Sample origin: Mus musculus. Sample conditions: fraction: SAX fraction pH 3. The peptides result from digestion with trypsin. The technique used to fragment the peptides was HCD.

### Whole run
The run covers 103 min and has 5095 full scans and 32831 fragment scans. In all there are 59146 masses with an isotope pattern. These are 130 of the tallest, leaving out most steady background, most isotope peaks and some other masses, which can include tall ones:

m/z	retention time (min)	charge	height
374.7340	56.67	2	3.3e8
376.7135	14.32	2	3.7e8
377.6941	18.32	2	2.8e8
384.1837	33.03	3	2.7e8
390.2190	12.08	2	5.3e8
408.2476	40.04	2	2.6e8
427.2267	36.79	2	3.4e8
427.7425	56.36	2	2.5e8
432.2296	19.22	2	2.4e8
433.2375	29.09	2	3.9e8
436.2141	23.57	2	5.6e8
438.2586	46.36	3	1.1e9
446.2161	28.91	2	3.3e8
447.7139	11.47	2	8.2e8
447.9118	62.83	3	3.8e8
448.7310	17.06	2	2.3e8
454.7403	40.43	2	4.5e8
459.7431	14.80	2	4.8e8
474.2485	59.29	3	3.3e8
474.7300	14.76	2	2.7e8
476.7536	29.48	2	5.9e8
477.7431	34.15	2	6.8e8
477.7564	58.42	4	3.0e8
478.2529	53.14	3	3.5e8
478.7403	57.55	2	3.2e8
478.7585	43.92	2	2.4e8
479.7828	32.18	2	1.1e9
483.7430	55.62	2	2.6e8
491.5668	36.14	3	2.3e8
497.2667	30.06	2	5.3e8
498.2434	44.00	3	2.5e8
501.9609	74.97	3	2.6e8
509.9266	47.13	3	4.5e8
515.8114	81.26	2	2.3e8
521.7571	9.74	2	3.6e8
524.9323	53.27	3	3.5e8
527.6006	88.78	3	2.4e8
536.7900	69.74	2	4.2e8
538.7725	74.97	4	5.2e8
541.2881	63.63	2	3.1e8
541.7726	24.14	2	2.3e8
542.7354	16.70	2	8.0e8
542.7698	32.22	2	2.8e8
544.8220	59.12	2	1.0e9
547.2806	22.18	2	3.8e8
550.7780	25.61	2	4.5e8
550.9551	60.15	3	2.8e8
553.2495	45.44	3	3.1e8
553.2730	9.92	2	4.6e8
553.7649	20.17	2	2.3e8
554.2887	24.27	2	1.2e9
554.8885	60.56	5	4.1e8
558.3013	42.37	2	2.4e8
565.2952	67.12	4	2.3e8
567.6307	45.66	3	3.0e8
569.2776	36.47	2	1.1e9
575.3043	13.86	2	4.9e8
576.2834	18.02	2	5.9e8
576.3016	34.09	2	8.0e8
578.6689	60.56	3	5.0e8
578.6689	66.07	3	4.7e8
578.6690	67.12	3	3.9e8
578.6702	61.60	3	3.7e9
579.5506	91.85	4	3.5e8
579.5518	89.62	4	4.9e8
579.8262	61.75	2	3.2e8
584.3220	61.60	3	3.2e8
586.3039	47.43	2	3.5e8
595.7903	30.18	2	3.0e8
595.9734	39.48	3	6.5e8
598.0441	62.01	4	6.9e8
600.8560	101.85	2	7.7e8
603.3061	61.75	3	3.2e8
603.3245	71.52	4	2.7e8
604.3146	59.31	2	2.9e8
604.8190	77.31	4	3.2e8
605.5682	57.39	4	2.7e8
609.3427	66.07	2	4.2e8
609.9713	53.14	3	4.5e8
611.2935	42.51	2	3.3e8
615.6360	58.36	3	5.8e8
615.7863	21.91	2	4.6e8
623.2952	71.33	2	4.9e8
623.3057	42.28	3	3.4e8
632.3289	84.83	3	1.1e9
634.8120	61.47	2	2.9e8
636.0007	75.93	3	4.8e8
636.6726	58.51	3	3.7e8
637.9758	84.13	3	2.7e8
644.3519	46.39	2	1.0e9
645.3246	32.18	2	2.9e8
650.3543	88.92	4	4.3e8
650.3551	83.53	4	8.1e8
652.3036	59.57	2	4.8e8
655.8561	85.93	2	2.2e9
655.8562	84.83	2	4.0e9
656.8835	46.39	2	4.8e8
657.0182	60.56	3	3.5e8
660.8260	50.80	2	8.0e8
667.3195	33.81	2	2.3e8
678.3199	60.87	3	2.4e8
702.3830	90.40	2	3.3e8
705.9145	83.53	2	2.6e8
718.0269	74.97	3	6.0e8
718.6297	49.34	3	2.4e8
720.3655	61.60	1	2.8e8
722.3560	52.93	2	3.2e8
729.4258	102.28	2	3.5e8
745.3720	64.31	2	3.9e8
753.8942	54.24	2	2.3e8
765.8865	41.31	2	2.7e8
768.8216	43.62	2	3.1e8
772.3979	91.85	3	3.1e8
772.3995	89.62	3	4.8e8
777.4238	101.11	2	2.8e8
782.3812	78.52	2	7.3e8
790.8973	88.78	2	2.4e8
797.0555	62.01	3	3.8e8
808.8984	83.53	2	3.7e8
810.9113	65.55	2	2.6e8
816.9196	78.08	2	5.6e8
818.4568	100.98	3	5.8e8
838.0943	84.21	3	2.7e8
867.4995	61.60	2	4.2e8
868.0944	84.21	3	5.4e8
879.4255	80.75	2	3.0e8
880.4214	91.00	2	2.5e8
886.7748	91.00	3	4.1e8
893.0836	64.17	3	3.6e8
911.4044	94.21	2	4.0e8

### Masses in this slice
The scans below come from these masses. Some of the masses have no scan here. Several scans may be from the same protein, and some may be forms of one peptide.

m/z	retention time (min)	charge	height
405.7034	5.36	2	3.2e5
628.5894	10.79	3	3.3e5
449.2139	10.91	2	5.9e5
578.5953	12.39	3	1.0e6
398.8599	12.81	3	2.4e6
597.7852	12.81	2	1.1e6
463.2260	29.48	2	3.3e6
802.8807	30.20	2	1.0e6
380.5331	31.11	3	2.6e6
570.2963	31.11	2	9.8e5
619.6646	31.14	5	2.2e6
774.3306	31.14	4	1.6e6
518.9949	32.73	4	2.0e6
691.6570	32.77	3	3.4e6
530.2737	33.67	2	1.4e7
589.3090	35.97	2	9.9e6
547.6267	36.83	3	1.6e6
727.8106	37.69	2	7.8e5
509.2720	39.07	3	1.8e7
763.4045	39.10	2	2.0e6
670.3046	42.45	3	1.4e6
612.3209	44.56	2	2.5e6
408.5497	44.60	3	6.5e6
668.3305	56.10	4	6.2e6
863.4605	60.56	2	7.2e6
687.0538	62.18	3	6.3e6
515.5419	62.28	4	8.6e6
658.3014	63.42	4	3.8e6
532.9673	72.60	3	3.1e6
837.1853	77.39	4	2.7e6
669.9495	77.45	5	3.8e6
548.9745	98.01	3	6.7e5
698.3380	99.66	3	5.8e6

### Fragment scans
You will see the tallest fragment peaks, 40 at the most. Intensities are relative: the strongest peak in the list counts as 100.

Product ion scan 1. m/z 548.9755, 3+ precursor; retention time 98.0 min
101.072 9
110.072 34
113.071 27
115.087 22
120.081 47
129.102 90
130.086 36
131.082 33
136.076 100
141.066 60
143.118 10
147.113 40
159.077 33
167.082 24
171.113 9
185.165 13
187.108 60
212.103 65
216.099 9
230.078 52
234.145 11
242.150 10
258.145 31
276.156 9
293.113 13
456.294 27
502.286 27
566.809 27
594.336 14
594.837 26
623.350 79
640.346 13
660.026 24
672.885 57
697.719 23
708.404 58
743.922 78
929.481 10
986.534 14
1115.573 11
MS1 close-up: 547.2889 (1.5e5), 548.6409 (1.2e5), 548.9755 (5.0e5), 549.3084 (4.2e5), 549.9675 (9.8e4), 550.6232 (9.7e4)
Identified fragments: y2 187.108, y4 456.294, y8^2 502.286, y9^2 566.809, y10^2 623.350, y11^2 672.885, y12^2 708.404, y13^2 743.922, b2 159.077, y8-NH3 986.534, b2-H2O 141.066, b3-H2O 212.103, a2 131.082, int AV-CO 143.118, int AV 171.113, int AAV 242.150, int EY 293.113, Imm-Y 136.076
Top candidate: GTAAVLEYLRDRIPA, 99%
Source protein: Leucine-rich repeat-containing protein 40 (Lrrc40, Q9CRC8)

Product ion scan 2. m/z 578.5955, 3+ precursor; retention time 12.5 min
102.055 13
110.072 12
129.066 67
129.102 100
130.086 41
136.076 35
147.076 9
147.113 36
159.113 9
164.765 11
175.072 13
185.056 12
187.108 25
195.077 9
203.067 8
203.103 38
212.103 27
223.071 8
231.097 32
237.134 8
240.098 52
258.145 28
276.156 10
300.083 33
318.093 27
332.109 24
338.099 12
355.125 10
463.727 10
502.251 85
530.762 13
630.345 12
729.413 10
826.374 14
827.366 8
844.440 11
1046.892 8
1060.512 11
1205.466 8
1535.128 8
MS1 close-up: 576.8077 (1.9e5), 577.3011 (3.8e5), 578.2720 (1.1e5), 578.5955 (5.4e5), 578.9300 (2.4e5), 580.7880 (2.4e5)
Identified fragments: y1 147.113, y2 276.156, y3^2 203.103, y4 502.251, y5 630.345, y6 729.413, y7 844.440, y9 1060.512, y9^2 530.762, y1-H2O 129.102, y1-NH3 130.086, y2-H2O 258.145, b2-H2O 240.098, b3-H2O 355.125, a1 102.055, int VS-CO 159.113, int DS-CO 175.072, int DS-H2O 185.056, int VS 187.108, int DS 203.067, int DSD-H2O 300.083, int DSD 318.093, int SED 332.109
Top candidate: EQDSDVSEDVKPEEK, 99%
Source protein: SWI/SNF complex subunit SMARCC1 (Smarcc1, P97496)

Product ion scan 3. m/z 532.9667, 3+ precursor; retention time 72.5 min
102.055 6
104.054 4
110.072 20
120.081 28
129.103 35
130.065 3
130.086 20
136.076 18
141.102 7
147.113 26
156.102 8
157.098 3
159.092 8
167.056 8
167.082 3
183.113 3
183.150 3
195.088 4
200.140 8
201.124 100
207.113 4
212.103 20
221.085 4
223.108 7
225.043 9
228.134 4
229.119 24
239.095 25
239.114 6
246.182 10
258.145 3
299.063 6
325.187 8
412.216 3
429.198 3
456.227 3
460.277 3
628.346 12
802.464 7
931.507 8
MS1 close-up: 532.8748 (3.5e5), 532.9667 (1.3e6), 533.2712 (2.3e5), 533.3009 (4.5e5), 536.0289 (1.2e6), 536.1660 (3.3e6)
Identified fragments: y1 147.113, y2 246.182, y4 460.277, y7 802.464, y8 931.507, y11^2 628.346, b2 229.119, y1-H2O 129.103, y1-NH3 130.086, a2 201.124, int NI-CO 200.140, int PN 212.103, int NI 228.134, int EK 258.145, int IPN 325.187, int VDDV 429.198, Imm-E 102.055
Top candidate: DIIPNIEKVDDVVK, 99%
Source protein: Small ribosomal subunit protein uS15m (Mrps15, Q9DC71)

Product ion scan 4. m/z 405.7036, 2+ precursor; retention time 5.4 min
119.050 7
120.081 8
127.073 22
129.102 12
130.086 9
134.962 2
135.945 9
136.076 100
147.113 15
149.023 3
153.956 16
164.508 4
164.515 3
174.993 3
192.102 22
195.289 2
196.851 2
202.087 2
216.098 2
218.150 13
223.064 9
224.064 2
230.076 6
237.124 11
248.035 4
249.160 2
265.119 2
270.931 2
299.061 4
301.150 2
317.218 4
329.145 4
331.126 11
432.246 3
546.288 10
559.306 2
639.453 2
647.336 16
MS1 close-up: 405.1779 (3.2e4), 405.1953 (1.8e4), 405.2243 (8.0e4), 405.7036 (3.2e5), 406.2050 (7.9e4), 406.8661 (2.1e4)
Identified fragments: y1 147.113, y2 218.150, y3 317.218, y4 432.246, y5 546.288, y6 647.336, b2 265.119, y1-H2O 129.102, y1-NH3 130.086, a2 237.124, int TN 216.098, int ND 230.076, int NDV 329.145, int TND 331.126, Imm-Y 136.076
Top candidate: YTNDVAK, 99%
Source protein: Endosome/lysosome-associated apoptosis and autophagy regulator 1 (Elapor1, A2AFS3)

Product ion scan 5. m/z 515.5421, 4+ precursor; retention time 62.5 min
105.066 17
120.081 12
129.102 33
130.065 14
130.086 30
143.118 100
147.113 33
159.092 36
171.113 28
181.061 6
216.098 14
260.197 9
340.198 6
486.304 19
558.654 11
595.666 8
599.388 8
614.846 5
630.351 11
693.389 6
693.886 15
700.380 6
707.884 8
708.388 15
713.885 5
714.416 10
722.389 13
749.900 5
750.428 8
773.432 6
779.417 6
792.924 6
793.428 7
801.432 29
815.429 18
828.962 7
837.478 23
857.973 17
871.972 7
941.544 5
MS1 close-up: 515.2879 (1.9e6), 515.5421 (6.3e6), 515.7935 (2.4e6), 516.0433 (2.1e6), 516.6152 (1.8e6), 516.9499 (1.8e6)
Identified fragments: y1 147.113, y2 260.197, y14^2 837.478, y14^3 558.654, y16^3 630.351, b2 171.113, b13^2 708.388, y1-H2O 129.102, y1-NH3 130.086, y11-NH3^2 693.389, y14-NH3^2 828.962, a2 143.118, int SQ 216.098, Imm-W 159.092
Top candidate: GLSQSALPYRRSVPTWLK, 90%
Source protein: Small ribosomal subunit protein uS15 (Rps13, P62301)

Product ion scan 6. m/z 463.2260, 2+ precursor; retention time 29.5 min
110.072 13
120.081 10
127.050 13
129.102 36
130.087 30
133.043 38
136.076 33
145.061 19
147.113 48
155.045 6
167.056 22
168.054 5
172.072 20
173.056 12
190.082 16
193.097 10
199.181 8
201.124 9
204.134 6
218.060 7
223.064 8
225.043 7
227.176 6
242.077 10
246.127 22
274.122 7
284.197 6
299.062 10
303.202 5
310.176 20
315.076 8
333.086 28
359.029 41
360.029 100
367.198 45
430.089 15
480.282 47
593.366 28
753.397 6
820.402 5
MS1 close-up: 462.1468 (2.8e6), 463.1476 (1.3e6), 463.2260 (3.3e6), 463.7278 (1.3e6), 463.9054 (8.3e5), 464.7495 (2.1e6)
Identified fragments: y1 147.113, y2 310.176, y3 367.198, y4 480.282, y5 593.366, y6 753.397, b2 173.056, b3 333.086, y1-H2O 129.102, y1-NH3 130.087, b2-H2O 155.045, b3-H2O 315.076, a2 145.061, int IL-CO 199.181, int GC(+57.02) 218.060, int IL 227.176, int C(+57.02)I-CO 246.127, int C(+57.02)I 274.122, int ILG 284.197, Imm-C(cam) 133.043, Imm-Y 136.076
Top candidate: DGC(+57.02)ILGYK, 99%
Source protein: Sortilin (Sort1, Q6PHU5)

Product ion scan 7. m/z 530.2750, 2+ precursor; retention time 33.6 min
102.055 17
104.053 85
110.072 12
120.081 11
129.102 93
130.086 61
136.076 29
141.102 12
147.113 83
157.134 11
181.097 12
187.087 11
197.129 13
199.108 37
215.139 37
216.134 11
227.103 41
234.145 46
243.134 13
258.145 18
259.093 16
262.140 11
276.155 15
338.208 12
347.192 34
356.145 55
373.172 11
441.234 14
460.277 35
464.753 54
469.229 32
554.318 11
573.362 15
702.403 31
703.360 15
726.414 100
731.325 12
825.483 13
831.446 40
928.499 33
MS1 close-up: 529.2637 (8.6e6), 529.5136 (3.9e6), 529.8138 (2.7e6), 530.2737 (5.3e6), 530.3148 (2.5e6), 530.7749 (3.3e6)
Identified fragments: y1 147.113, y2 276.155, y3 347.192, y4 460.277, y5 573.362, y6 702.403, y7 831.446, y8 928.499, y8^2 464.753, y1-H2O 129.102, y1-NH3 130.086, y2-H2O 258.145, int PE-CO 199.108, int EI-CO 215.139, int PE 227.103, int EI 243.134, int EE 259.093, int PEE 356.145, int PEEI 469.229, Imm-E 102.055, Imm-M 104.053
Top candidate: MPEEILAEK, 99%
Source protein: Carboxylesterase 1E (Ces1e, Q64176)

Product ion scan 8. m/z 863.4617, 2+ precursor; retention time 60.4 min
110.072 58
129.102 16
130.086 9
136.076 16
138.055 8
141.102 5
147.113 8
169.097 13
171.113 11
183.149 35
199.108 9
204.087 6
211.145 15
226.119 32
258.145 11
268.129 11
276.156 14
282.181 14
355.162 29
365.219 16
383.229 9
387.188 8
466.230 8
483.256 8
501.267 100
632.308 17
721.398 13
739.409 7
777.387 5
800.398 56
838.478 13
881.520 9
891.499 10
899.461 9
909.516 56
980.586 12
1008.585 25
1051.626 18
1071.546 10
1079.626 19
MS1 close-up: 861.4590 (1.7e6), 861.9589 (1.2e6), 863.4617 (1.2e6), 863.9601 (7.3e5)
Identified fragments: no ion series assigned
Top candidate: unassigned

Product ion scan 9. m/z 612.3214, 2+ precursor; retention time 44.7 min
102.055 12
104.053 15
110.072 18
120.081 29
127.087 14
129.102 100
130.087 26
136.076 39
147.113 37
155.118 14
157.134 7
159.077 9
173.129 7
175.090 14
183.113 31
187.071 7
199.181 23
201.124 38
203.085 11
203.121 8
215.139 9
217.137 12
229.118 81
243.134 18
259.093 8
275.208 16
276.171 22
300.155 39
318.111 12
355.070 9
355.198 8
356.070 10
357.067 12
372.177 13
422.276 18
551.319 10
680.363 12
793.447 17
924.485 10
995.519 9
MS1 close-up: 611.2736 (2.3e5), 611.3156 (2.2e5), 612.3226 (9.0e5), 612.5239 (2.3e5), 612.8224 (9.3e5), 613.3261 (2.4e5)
Identified fragments: y1 147.113, y2 275.208, y3 422.276, y4 551.319, y5 680.363, y6 793.447, y7 924.485, y8 995.519, b2 229.118, b3 300.155, y1-H2O 129.102, y1-NH3 130.087, a2 201.124, int DA-CO 159.077, int AM-CO 175.090, int DA 187.071, int AM 203.085, int LE-CO 215.139, int LE 243.134, int EE 259.093, int FK 276.171, int DAM 318.111, int LEE 372.177, Imm-E 102.055, Imm-M 104.053, Imm-F 120.081
Top candidate: LDAMLEEFKK, 99%
Source protein: Metal transporter CNNM4 (Cnnm4, Q69ZF7) (or a close relative)

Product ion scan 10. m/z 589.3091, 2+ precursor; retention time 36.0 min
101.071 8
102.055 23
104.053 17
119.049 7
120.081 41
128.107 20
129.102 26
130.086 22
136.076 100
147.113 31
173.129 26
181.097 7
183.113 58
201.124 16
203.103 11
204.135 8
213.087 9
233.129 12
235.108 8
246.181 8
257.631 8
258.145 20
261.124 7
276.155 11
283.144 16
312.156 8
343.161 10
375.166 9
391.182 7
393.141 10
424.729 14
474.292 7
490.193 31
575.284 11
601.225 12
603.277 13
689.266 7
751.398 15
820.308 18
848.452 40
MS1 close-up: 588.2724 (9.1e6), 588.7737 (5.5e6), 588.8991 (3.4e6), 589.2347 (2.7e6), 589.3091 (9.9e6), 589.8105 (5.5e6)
Identified fragments: y1 147.113, y2 246.181, y4 474.292, y6 751.398, y7 848.452, y7^2 424.729, b2 201.124, y1-H2O 129.102, y1-NH3 130.086, b2-H2O 183.113, b3-H2O 312.156, a2 173.129, int PY-CO 233.129, int PY 261.124, int NDL 343.161, int PYN 375.166, int YND 393.141, int PYND 490.193, int PYNDL 603.277, Imm-E 102.055, Imm-Y 136.076
Top candidate: VTEPYNDLVK, 99%
Source protein: Metal transporter CNNM4 (Cnnm4, Q69ZF7)

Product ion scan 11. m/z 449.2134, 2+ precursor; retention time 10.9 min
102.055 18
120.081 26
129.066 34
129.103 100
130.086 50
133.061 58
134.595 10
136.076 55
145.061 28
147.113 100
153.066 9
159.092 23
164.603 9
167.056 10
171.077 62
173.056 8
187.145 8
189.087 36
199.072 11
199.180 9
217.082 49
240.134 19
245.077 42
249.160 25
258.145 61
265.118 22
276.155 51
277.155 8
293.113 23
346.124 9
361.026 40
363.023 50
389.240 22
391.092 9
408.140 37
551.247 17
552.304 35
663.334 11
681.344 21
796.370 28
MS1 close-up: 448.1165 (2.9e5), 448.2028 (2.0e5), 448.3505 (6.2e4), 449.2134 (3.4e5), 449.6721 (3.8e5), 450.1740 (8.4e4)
Identified fragments: y1 147.113, y2 276.155, y3 389.240, y4 552.304, y5 681.344, y6 796.370, b2 217.082, b3 346.124, y1-H2O 129.103, y1-NH3 130.086, y2-H2O 258.145, y5-H2O 663.334, b2-H2O 199.072, a2 189.087, int DE 245.077, int YL-CO 249.160, int EY-CO 265.118, int YL 277.155, int EY 293.113, int DEY 408.140, Imm-E 102.055, Imm-Y 136.076
Top candidate: TDEYLEK, 99%
Source protein: Sphingomyelin phosphodiesterase 4 (Smpd4, Q6ZPR5)

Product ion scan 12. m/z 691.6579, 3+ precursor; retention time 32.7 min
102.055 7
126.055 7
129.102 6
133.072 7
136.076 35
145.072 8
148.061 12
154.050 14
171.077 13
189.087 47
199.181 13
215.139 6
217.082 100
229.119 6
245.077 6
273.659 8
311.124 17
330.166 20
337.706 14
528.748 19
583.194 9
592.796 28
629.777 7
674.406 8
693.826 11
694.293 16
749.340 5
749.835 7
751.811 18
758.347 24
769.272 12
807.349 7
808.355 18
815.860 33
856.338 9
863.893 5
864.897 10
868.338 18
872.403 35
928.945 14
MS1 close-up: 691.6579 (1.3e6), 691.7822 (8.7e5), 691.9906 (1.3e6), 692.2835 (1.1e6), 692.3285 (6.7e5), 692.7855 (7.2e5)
Identified fragments: y5 674.406, y5^2 337.706, y9^2 592.796, y11^2 693.826, y12^2 758.347, y13^2 815.860, y14^2 872.403, y15^2 928.945, b2 217.082, b3 330.166, y1-H2O 129.102, y12-H2O^2 749.340, y12-NH3^2 749.835, y13-NH3^2 807.349, y14-NH3^2 863.893, a2 189.087, int LD 229.119, int DE 245.077, Imm-E 102.055, Imm-Y 136.076
Top candidate: SEILDESDMYTDNRTRK, 90%
Source protein: Metal transporter CNNM4 (Cnnm4, Q69ZF7)

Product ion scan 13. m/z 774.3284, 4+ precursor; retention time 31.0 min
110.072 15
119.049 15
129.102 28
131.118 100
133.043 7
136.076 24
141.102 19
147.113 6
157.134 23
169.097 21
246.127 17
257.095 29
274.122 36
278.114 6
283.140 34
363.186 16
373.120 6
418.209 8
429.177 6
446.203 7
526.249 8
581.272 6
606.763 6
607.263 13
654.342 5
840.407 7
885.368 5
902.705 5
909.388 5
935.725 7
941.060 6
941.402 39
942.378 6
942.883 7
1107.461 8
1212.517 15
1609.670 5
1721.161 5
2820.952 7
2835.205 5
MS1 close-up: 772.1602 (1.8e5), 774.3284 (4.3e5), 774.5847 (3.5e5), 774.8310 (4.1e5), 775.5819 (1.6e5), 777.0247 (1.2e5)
Identified fragments: y1 147.113, y3 363.186, y4 526.249, y5 654.342, y7 840.407, y10 1212.517, y10^2 606.763, y16^2 942.378, y24^3 941.060, b2 274.122, y1-H2O 129.102, a2 246.127, int PAN 283.140, int PC(+57.02)D 373.120, int PANY 446.203, Imm-H 110.072, Imm-C(cam) 133.043, Imm-Y 136.076, y16^2+i 942.883
Top candidate: LC(+57.02)PANYYSNKGETSC(+57.02)HPC(+57.02)DADKYSEK, 90%
Source protein: Endosome/lysosome-associated apoptosis and autophagy regulator 1 (Elapor1, A2AFS3)

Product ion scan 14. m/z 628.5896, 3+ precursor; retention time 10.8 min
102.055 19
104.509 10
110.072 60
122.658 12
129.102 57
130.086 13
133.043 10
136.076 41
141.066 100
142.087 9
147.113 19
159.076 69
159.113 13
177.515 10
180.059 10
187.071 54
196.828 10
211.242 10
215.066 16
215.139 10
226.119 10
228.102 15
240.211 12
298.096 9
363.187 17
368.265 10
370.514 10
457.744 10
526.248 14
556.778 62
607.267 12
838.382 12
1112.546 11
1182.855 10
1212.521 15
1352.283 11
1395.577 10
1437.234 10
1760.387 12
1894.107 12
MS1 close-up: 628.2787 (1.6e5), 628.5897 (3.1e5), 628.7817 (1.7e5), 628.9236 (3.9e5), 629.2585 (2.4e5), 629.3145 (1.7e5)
Against scan 13, this peptide measures about 1210.54 Da lighter. Shared peaks include that scan's y1, y3, y4 and y10.
Identified fragments: y1 147.113, y3 363.187, y4 526.248, y10 1212.521, b2 187.071, y1-H2O 129.102, y1-NH3 130.086, a2 159.076, Imm-E 102.055, Imm-H 110.072, Imm-C(cam) 133.043, Imm-Y 136.076
Top candidate: GETSC(+57.02)HPC(+57.02)DADKYSEK, 90%
Source protein: Endosome/lysosome-associated apoptosis and autophagy regulator 1 (Elapor1, A2AFS3)

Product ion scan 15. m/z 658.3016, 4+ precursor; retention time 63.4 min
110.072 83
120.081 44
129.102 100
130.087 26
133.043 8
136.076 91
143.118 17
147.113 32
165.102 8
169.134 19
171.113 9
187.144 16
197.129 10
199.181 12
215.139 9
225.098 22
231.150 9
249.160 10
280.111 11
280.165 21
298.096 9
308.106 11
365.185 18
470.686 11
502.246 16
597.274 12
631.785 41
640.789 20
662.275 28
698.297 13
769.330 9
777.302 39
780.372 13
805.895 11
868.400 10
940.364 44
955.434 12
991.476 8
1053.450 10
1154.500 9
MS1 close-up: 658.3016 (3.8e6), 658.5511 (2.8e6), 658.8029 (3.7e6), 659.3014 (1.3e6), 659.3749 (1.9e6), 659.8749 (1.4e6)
Identified fragments: y1 147.113, y3 365.185, y4 502.246, y5 662.275, y6 777.302, y7 940.364, y7^2 470.686, y8 1053.450, y9 1154.500, b5 698.297, b6 769.330, b7 868.400, b8 955.434, b10^2 597.274, b11^2 640.789, y1-H2O 129.102, y1-NH3 130.087, b11-H2O^2 631.785, b14-H2O^2 780.372, int AV-CO 143.118, int PV-CO 169.134, int AV 171.113, int TL-CO 187.144, int PV 197.129, int TL 215.139, int SH 225.098, int FC(+57.02)-CO 280.111, int C(+57.02)H 298.096, int FC(+57.02) 308.106, Imm-H 110.072, Imm-F 120.081, Imm-C(cam) 133.043, Imm-Y 136.076
Top candidate: KFC(+57.02)FDAVSHTSPVTLYDC(+57.02)HSMK, 99%
Source protein: Polypeptide N-acetylgalactosaminyltransferase 10 (Galnt10, Q6P9S7)

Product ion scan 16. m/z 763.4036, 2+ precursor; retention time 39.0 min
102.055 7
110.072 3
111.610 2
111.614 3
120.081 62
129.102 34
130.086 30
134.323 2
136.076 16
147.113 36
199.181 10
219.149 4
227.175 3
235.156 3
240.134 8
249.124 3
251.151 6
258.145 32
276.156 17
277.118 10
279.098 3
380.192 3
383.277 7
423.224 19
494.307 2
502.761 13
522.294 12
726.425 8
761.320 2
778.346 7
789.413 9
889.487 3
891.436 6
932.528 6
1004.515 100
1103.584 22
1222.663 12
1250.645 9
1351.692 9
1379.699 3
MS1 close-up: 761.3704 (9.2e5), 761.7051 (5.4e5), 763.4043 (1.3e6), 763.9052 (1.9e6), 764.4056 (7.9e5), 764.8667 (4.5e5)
Identified fragments: y1 147.113, y2 276.156, y3 423.224, y4 522.294, b2 227.175, b3 383.277, b6 726.425, b7 889.487, b8 1004.515, b8^2 502.761, b9 1103.584, b10 1250.645, b11 1379.699, y1-H2O 129.102, y1-NH3 130.086, y2-H2O 258.145, b4-NH3 494.307, a2 199.181, a10 1222.663, a11 1351.692, int FE-CO 249.124, int FE 277.118, int YD 279.098, Imm-E 102.055, Imm-F 120.081, Imm-Y 136.076
Top candidate: ILRQTNYDVFEK, 99%
Source protein: Small ribosomal subunit protein uS15m (Mrps15, Q9DC71)

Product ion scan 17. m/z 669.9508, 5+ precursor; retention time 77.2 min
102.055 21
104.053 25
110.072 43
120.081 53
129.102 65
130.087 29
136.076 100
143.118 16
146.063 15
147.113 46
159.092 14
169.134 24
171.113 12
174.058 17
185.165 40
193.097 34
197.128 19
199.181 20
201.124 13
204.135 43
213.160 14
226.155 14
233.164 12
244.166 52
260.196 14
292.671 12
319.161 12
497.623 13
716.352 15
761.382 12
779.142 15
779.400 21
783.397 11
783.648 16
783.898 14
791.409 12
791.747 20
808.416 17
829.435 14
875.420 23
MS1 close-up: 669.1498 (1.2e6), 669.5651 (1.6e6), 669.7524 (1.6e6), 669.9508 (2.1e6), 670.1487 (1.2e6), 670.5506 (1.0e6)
Identified fragments: y1 147.113, y2 204.135, y3 319.161, b2 213.160, b6 761.382, b7 875.420, y1-H2O 129.102, y1-NH3 130.087, a2 185.165, int PV-CO 169.134, int PV 197.128, int TV 201.124, Imm-E 102.055, Imm-M 104.053, Imm-H 110.072, Imm-Y 136.076
Top candidate: VIRC(+57.02)MTNTPVVVREGATVYATGTHALVEDGK picked at isotope +1, 60% / anything else, 40%
Source protein: Pyrroline-5-carboxylate reductase 2 (Pycr2, Q922Q4), if the peptide is right

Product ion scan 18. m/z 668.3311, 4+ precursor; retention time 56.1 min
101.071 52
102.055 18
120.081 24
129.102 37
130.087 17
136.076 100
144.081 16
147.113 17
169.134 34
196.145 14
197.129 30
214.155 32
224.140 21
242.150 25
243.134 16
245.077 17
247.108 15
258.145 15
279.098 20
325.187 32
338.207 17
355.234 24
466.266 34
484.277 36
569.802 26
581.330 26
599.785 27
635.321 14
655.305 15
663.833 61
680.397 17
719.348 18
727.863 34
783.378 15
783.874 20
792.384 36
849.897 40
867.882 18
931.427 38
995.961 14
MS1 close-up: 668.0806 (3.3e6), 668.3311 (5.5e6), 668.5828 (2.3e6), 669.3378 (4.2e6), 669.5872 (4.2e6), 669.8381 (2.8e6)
Identified fragments: y1 147.113, y10^2 569.802, y11^2 635.321, y12^2 663.833, y13^2 727.863, y14^2 792.384, y15^2 849.897, y16^2 931.427, b2 242.150, b3 355.234, b4 484.277, b5 581.330, b6 680.397, y1-H2O 129.102, y1-NH3 130.087, y13-NH3^2 719.348, y14-H2O^2 783.378, y14-NH3^2 783.874, b2-H2O 224.140, b3-NH3 338.207, b4-H2O 466.266, a1 101.071, a2 214.155, int PV-CO 169.134, int PV 197.129, int IE 243.134, int DE 245.077, int YD 279.098, int PVQ 325.187, Imm-E 102.055, Imm-F 120.081, Imm-Y 136.076
Top candidate: QLIEPVQYDEQGMAFSTSEGRRK picked at isotope +1, 98%
Source protein: Small ribosomal subunit protein uS9m (Mrps9, Q9D7N3)

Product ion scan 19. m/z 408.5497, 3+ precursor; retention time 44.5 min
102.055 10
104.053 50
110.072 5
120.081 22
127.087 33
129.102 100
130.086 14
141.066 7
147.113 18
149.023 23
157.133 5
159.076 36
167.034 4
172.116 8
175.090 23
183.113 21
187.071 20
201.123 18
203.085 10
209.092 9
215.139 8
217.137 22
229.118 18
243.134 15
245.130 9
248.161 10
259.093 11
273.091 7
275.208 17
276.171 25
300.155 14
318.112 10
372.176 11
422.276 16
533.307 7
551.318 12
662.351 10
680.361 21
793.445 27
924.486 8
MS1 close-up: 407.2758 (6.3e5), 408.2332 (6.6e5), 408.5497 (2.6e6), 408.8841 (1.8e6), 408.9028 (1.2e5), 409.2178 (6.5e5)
Same neutral mass as scan 9, at another charge and at about the same time. Shared peaks include that scan's b3, y1, y2, y3, y4, y5, y6 and y7.
Identified fragments: y1 147.113, y2 275.208, y3 422.276, y4 551.318, y5 680.361, y6 793.445, y7 924.486, b2 229.118, b3 300.155, y1-H2O 129.102, y1-NH3 130.086, y4-H2O 533.307, y5-H2O 662.351, a2 201.123, int DAM 318.112, int LEE 372.176, Imm-E 102.055, Imm-M 104.053, Imm-F 120.081
Top candidate: LDAMLEEFKK, 99%
Source protein: Metal transporter CNNM4 (Cnnm4, Q69ZF7) (or a close relative)

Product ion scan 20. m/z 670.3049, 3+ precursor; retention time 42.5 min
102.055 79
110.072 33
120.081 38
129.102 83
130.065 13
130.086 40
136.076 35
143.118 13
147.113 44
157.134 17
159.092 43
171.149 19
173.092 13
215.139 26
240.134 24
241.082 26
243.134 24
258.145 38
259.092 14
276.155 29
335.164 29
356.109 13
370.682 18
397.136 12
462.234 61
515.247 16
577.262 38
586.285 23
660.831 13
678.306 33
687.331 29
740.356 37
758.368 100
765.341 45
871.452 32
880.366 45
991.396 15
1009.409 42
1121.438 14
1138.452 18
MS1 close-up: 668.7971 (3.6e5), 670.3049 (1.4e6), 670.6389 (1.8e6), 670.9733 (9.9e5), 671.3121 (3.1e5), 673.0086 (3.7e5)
Identified fragments: y1 147.113, y2 276.155, y3 462.234, y4 577.262, y5 678.306, y6 765.341, y7 880.366, y8 1009.409, y9 1138.452, b4 515.247, b5 586.285, b6 687.331, b7 758.368, b8 871.452, y1-H2O 129.102, y1-NH3 130.086, y2-H2O 258.145, y8-H2O 991.396, b2-NH3 240.134, b2-H2O^2 120.081, b6-H2O^2 335.164, b7-H2O 740.356, b7-H2O^2 370.682, int AT 173.092, int LE-CO 215.139, int EE-H2O 241.082, int LE 243.134, int EE 259.092, Imm-E 102.055, Imm-W 159.092
Top candidate: KQEEATALEEDSTDWEK, 99%
Source protein: Synapse-associated protein 1 (Syap1, Q9D5V6)

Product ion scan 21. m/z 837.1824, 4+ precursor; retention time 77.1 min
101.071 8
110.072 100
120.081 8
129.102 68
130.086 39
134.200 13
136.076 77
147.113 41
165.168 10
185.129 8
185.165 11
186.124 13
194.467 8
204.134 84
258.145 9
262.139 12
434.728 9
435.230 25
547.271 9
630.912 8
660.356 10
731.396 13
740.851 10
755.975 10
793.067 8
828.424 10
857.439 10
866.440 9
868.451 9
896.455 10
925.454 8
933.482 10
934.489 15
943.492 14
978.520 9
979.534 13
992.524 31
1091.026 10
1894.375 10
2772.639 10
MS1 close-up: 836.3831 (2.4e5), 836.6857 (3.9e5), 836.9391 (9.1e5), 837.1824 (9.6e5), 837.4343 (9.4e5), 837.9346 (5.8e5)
Identified fragments: y1 147.113, y2 204.134, y5 547.271, y6 660.356, y7 731.396, y8 868.451, y8^2 434.728, b18^2 992.524, b26^3 933.482, y1-H2O 129.102, y1-NH3 130.086, y2-H2O 186.124, b17-NH3^2 934.489, a2 185.165, int AL 185.129, Imm-H 110.072, Imm-Y 136.076, y8^2+i 435.230
Top candidate: VIRC(+57.02)MTNTPVVVREGATVYATGTHALVEDGK picked at isotope +1, 70% / VIRC(+57.02)MTN(+0.98)TPVVVREGATVYATGTHALVEDGK, 15%
The 1 Da shift has two readings: isotope or deamidation.
Source protein: Pyrroline-5-carboxylate reductase 2 (Pycr2, Q922Q4)

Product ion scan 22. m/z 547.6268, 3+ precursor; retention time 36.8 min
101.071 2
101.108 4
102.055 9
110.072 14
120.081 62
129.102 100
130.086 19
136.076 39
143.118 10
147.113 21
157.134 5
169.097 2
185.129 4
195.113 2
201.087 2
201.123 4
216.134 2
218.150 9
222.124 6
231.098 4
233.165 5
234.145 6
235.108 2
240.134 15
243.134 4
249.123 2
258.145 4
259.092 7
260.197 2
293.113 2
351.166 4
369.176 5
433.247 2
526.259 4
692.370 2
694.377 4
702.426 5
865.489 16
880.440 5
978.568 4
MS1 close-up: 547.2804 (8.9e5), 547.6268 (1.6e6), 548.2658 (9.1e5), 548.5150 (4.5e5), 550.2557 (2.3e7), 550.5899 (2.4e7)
Identified fragments: y1 147.113, y2 218.150, y6 702.426, y7 865.489, y7^2 433.247, y8 978.568, y11^2 692.370, b2 258.145, y1-H2O 129.102, y1-NH3 130.086, y2-NH3 201.123, b2-H2O 240.134, b3-H2O 369.176, a1 102.055, int EE-CO 231.098, int EE 259.092, Imm-Q 101.071, Imm-K 101.108, Imm-F 120.081, Imm-Y 136.076
Top candidate: EKEEFIYSRLQAK, 99%
Source protein: Cytochrome c oxidase assembly factor 8 (Coa8, Q9CQW7)

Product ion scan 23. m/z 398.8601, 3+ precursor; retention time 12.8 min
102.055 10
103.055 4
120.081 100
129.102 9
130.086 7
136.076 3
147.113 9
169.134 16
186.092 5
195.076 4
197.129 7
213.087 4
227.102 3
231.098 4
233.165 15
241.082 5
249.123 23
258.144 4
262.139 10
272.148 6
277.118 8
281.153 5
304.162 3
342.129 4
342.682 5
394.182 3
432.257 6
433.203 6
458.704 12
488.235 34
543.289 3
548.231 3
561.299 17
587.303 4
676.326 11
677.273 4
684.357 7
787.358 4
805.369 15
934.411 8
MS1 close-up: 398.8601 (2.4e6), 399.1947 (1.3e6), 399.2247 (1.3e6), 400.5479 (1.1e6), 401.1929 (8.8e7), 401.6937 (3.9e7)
Identified fragments: y1 147.113, y3 432.257, y4 561.299, y4^2 281.153, y5 676.326, y6 805.369, y7 934.411, y1-H2O 129.102, y1-NH3 130.086, y2-H2O 258.144, y4-H2O 543.289, y4-H2O^2 272.148, y6-H2O 787.358, y6-H2O^2 394.182, y7-H2O^2 458.704, a2 233.165, int FE-CO 249.123, int FE 277.118, Imm-E 102.055, Imm-F 120.081
Top candidate: LFEEDEREK, 99%
Source protein: PALM2-AKAP2 fusion protein (Pakap, O54931)

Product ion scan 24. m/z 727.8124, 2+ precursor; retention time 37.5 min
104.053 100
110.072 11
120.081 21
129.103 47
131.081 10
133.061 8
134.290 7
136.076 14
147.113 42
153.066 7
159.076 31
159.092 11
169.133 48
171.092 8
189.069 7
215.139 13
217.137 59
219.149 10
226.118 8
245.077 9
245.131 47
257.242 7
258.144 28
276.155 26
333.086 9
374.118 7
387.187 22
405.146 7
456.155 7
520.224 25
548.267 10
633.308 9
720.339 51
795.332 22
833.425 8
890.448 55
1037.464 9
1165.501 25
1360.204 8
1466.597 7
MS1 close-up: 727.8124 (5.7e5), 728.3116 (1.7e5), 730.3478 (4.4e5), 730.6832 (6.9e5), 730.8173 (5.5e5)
Identified fragments: y1 147.113, y2 276.155, y4 520.224, y5 633.308, y6 720.339, y7 833.425, y8 890.448, y10 1165.501, b2 159.076, b4 405.146, y1-H2O 129.103, y2-H2O 258.144, y3-H2O 387.187, a2 131.081, int GM 189.069, int DE 245.077, int DC(+57.02)G 333.086, int DEE 374.118, Imm-M 104.053
Top candidate: TGMDC(+57.02)GLSLDEEK, 99%
Source protein: Translation initiation factor IF-2, mitochondrial (Mtif2, Q91YJ5)

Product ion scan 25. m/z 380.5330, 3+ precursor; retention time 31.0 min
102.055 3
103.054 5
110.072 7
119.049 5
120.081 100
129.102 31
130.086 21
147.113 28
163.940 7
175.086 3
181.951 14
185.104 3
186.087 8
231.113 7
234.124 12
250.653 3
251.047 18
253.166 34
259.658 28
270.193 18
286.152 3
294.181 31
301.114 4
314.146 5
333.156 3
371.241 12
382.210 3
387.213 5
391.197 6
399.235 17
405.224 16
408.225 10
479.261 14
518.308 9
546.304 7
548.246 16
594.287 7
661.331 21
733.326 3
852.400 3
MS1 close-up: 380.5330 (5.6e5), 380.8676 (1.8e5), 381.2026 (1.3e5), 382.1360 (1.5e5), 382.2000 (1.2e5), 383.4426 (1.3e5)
Identified fragments: y1 147.113, y2 294.181, y3 408.225, y4 479.261, y5 594.287, b2 270.193, b3 399.235, b4 546.304, b5 661.331, y1-H2O 129.102, y1-NH3 130.086, y3-NH3 391.197, b2-NH3 253.166, b3-NH3 382.210, a3 371.241, a4 518.308, int AN 186.087, int RE 286.152, int DAN 301.114, int ANF 333.156, int REFD 548.246, Imm-E 102.055, Imm-F 120.081
Top candidate: IREFDANFK, 99%
Source protein: Large ribosomal subunit protein mL45 (Mrpl45, Q9D0Q7)

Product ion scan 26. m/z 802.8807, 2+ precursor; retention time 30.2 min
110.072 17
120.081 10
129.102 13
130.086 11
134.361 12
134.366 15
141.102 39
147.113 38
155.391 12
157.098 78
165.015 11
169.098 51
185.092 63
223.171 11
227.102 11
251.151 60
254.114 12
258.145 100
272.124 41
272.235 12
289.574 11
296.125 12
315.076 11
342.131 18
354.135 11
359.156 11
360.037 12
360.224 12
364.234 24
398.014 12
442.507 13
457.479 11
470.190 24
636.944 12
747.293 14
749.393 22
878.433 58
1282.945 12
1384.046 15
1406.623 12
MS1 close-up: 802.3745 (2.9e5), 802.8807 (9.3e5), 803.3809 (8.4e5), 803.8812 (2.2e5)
Identified fragments: y3 258.145, b2 251.151, b3 364.234, b7 749.393, b8 878.433, int PED 342.131, int PEDQ 470.190, Imm-H 110.072
Top candidate: LHLAENAEPEDQPAA, 90%
Source protein: Coiled-coil domain-containing protein 28B (Ccdc28b, Q8CEG5)

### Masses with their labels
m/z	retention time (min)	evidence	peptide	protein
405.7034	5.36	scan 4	YTNDVAK	Elapor1
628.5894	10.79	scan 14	GETSC(+57.02)HPC(+57.02)DADKYSEK	Elapor1
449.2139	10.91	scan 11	TDEYLEK	Smpd4
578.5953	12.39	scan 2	EQDSDVSEDVKPEEK	Smarcc1
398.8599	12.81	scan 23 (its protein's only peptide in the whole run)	LFEEDEREK	Pakap (rests on one peptide)
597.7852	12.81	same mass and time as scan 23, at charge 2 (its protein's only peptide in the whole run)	LFEEDEREK	Pakap (rests on one peptide)
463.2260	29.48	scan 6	DGC(+57.02)ILGYK	Sort1
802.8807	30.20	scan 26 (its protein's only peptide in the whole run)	LHLAENAEPEDQPAA	Ccdc28b (rests on one peptide)
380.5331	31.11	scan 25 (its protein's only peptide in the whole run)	IREFDANFK	Mrpl45 (rests on one peptide)
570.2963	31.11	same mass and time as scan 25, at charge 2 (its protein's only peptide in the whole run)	IREFDANFK	Mrpl45 (rests on one peptide)
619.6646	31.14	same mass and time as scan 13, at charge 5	LC(+57.02)PANYYSNKGETSC(+57.02)HPC(+57.02)DADKYSEK	Elapor1
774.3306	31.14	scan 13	LC(+57.02)PANYYSNKGETSC(+57.02)HPC(+57.02)DADKYSEK	Elapor1
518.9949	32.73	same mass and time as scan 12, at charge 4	SEILDESDMYTDNRTRK	Cnnm4
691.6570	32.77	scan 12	SEILDESDMYTDNRTRK	Cnnm4
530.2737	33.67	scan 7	MPEEILAEK	Ces1e
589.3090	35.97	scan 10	VTEPYNDLVK	Cnnm4
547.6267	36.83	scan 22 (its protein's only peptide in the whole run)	EKEEFIYSRLQAK	Coa8 (rests on one peptide)
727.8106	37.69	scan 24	TGMDC(+57.02)GLSLDEEK	Mtif2
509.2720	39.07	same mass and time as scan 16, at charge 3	ILRQTNYDVFEK	Mrps15
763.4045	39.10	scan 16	ILRQTNYDVFEK	Mrps15
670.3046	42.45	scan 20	KQEEATALEEDSTDWEK	Syap1
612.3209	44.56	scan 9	LDAMLEEFKK	Cnnm4 (or a close relative)
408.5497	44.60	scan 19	LDAMLEEFKK	Cnnm4 (or a close relative)
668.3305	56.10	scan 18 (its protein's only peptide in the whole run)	QLIEPVQYDEQGMAFSTSEGRRK picked at isotope +1	Mrps9 (rests on one peptide)
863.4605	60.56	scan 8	not assigned	-
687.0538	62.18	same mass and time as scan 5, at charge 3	GLSQSALPYRRSVPTWLK	Rps13
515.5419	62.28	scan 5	GLSQSALPYRRSVPTWLK	Rps13
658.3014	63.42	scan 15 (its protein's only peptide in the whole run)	KFC(+57.02)FDAVSHTSPVTLYDC(+57.02)HSMK	Galnt10 (rests on one peptide)
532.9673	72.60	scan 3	DIIPNIEKVDDVVK	Mrps15
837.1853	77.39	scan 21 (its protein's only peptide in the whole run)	VIRC(+57.02)MTNTPVVVREGATVYATGTHALVEDGK picked at isotope +1 (uncertain)	Pycr2 (rests on one peptide)
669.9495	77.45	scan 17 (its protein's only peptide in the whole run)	VIRC(+57.02)MTNTPVVVREGATVYATGTHALVEDGK picked at isotope +1 (uncertain)	Pycr2, if the peptide is right (rests on one peptide)
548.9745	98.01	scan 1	GTAAVLEYLRDRIPA	Lrrc40
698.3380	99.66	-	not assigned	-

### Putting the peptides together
- Scans 3 and 16: 2 peptides of Small ribosomal subunit protein uS15m (Mrps15, Q9DC71). These scans cover residues 78-91 and 170-181 of its 258 residues.
- Scans 4, 13 and 14: 3 peptides of Endosome/lysosome-associated apoptosis and autophagy regulator 1 (Elapor1, A2AFS3). These scans cover residues 290-315 and 561-567 of its 1009 residues.
- Scans 9, 10, 12 and 19: 3 peptides of Metal transporter CNNM4 (Cnnm4, Q69ZF7). These scans cover residues 344-353, 455-464 and 503-519 of its 771 residues. 1 of the peptides could also come from a close relative.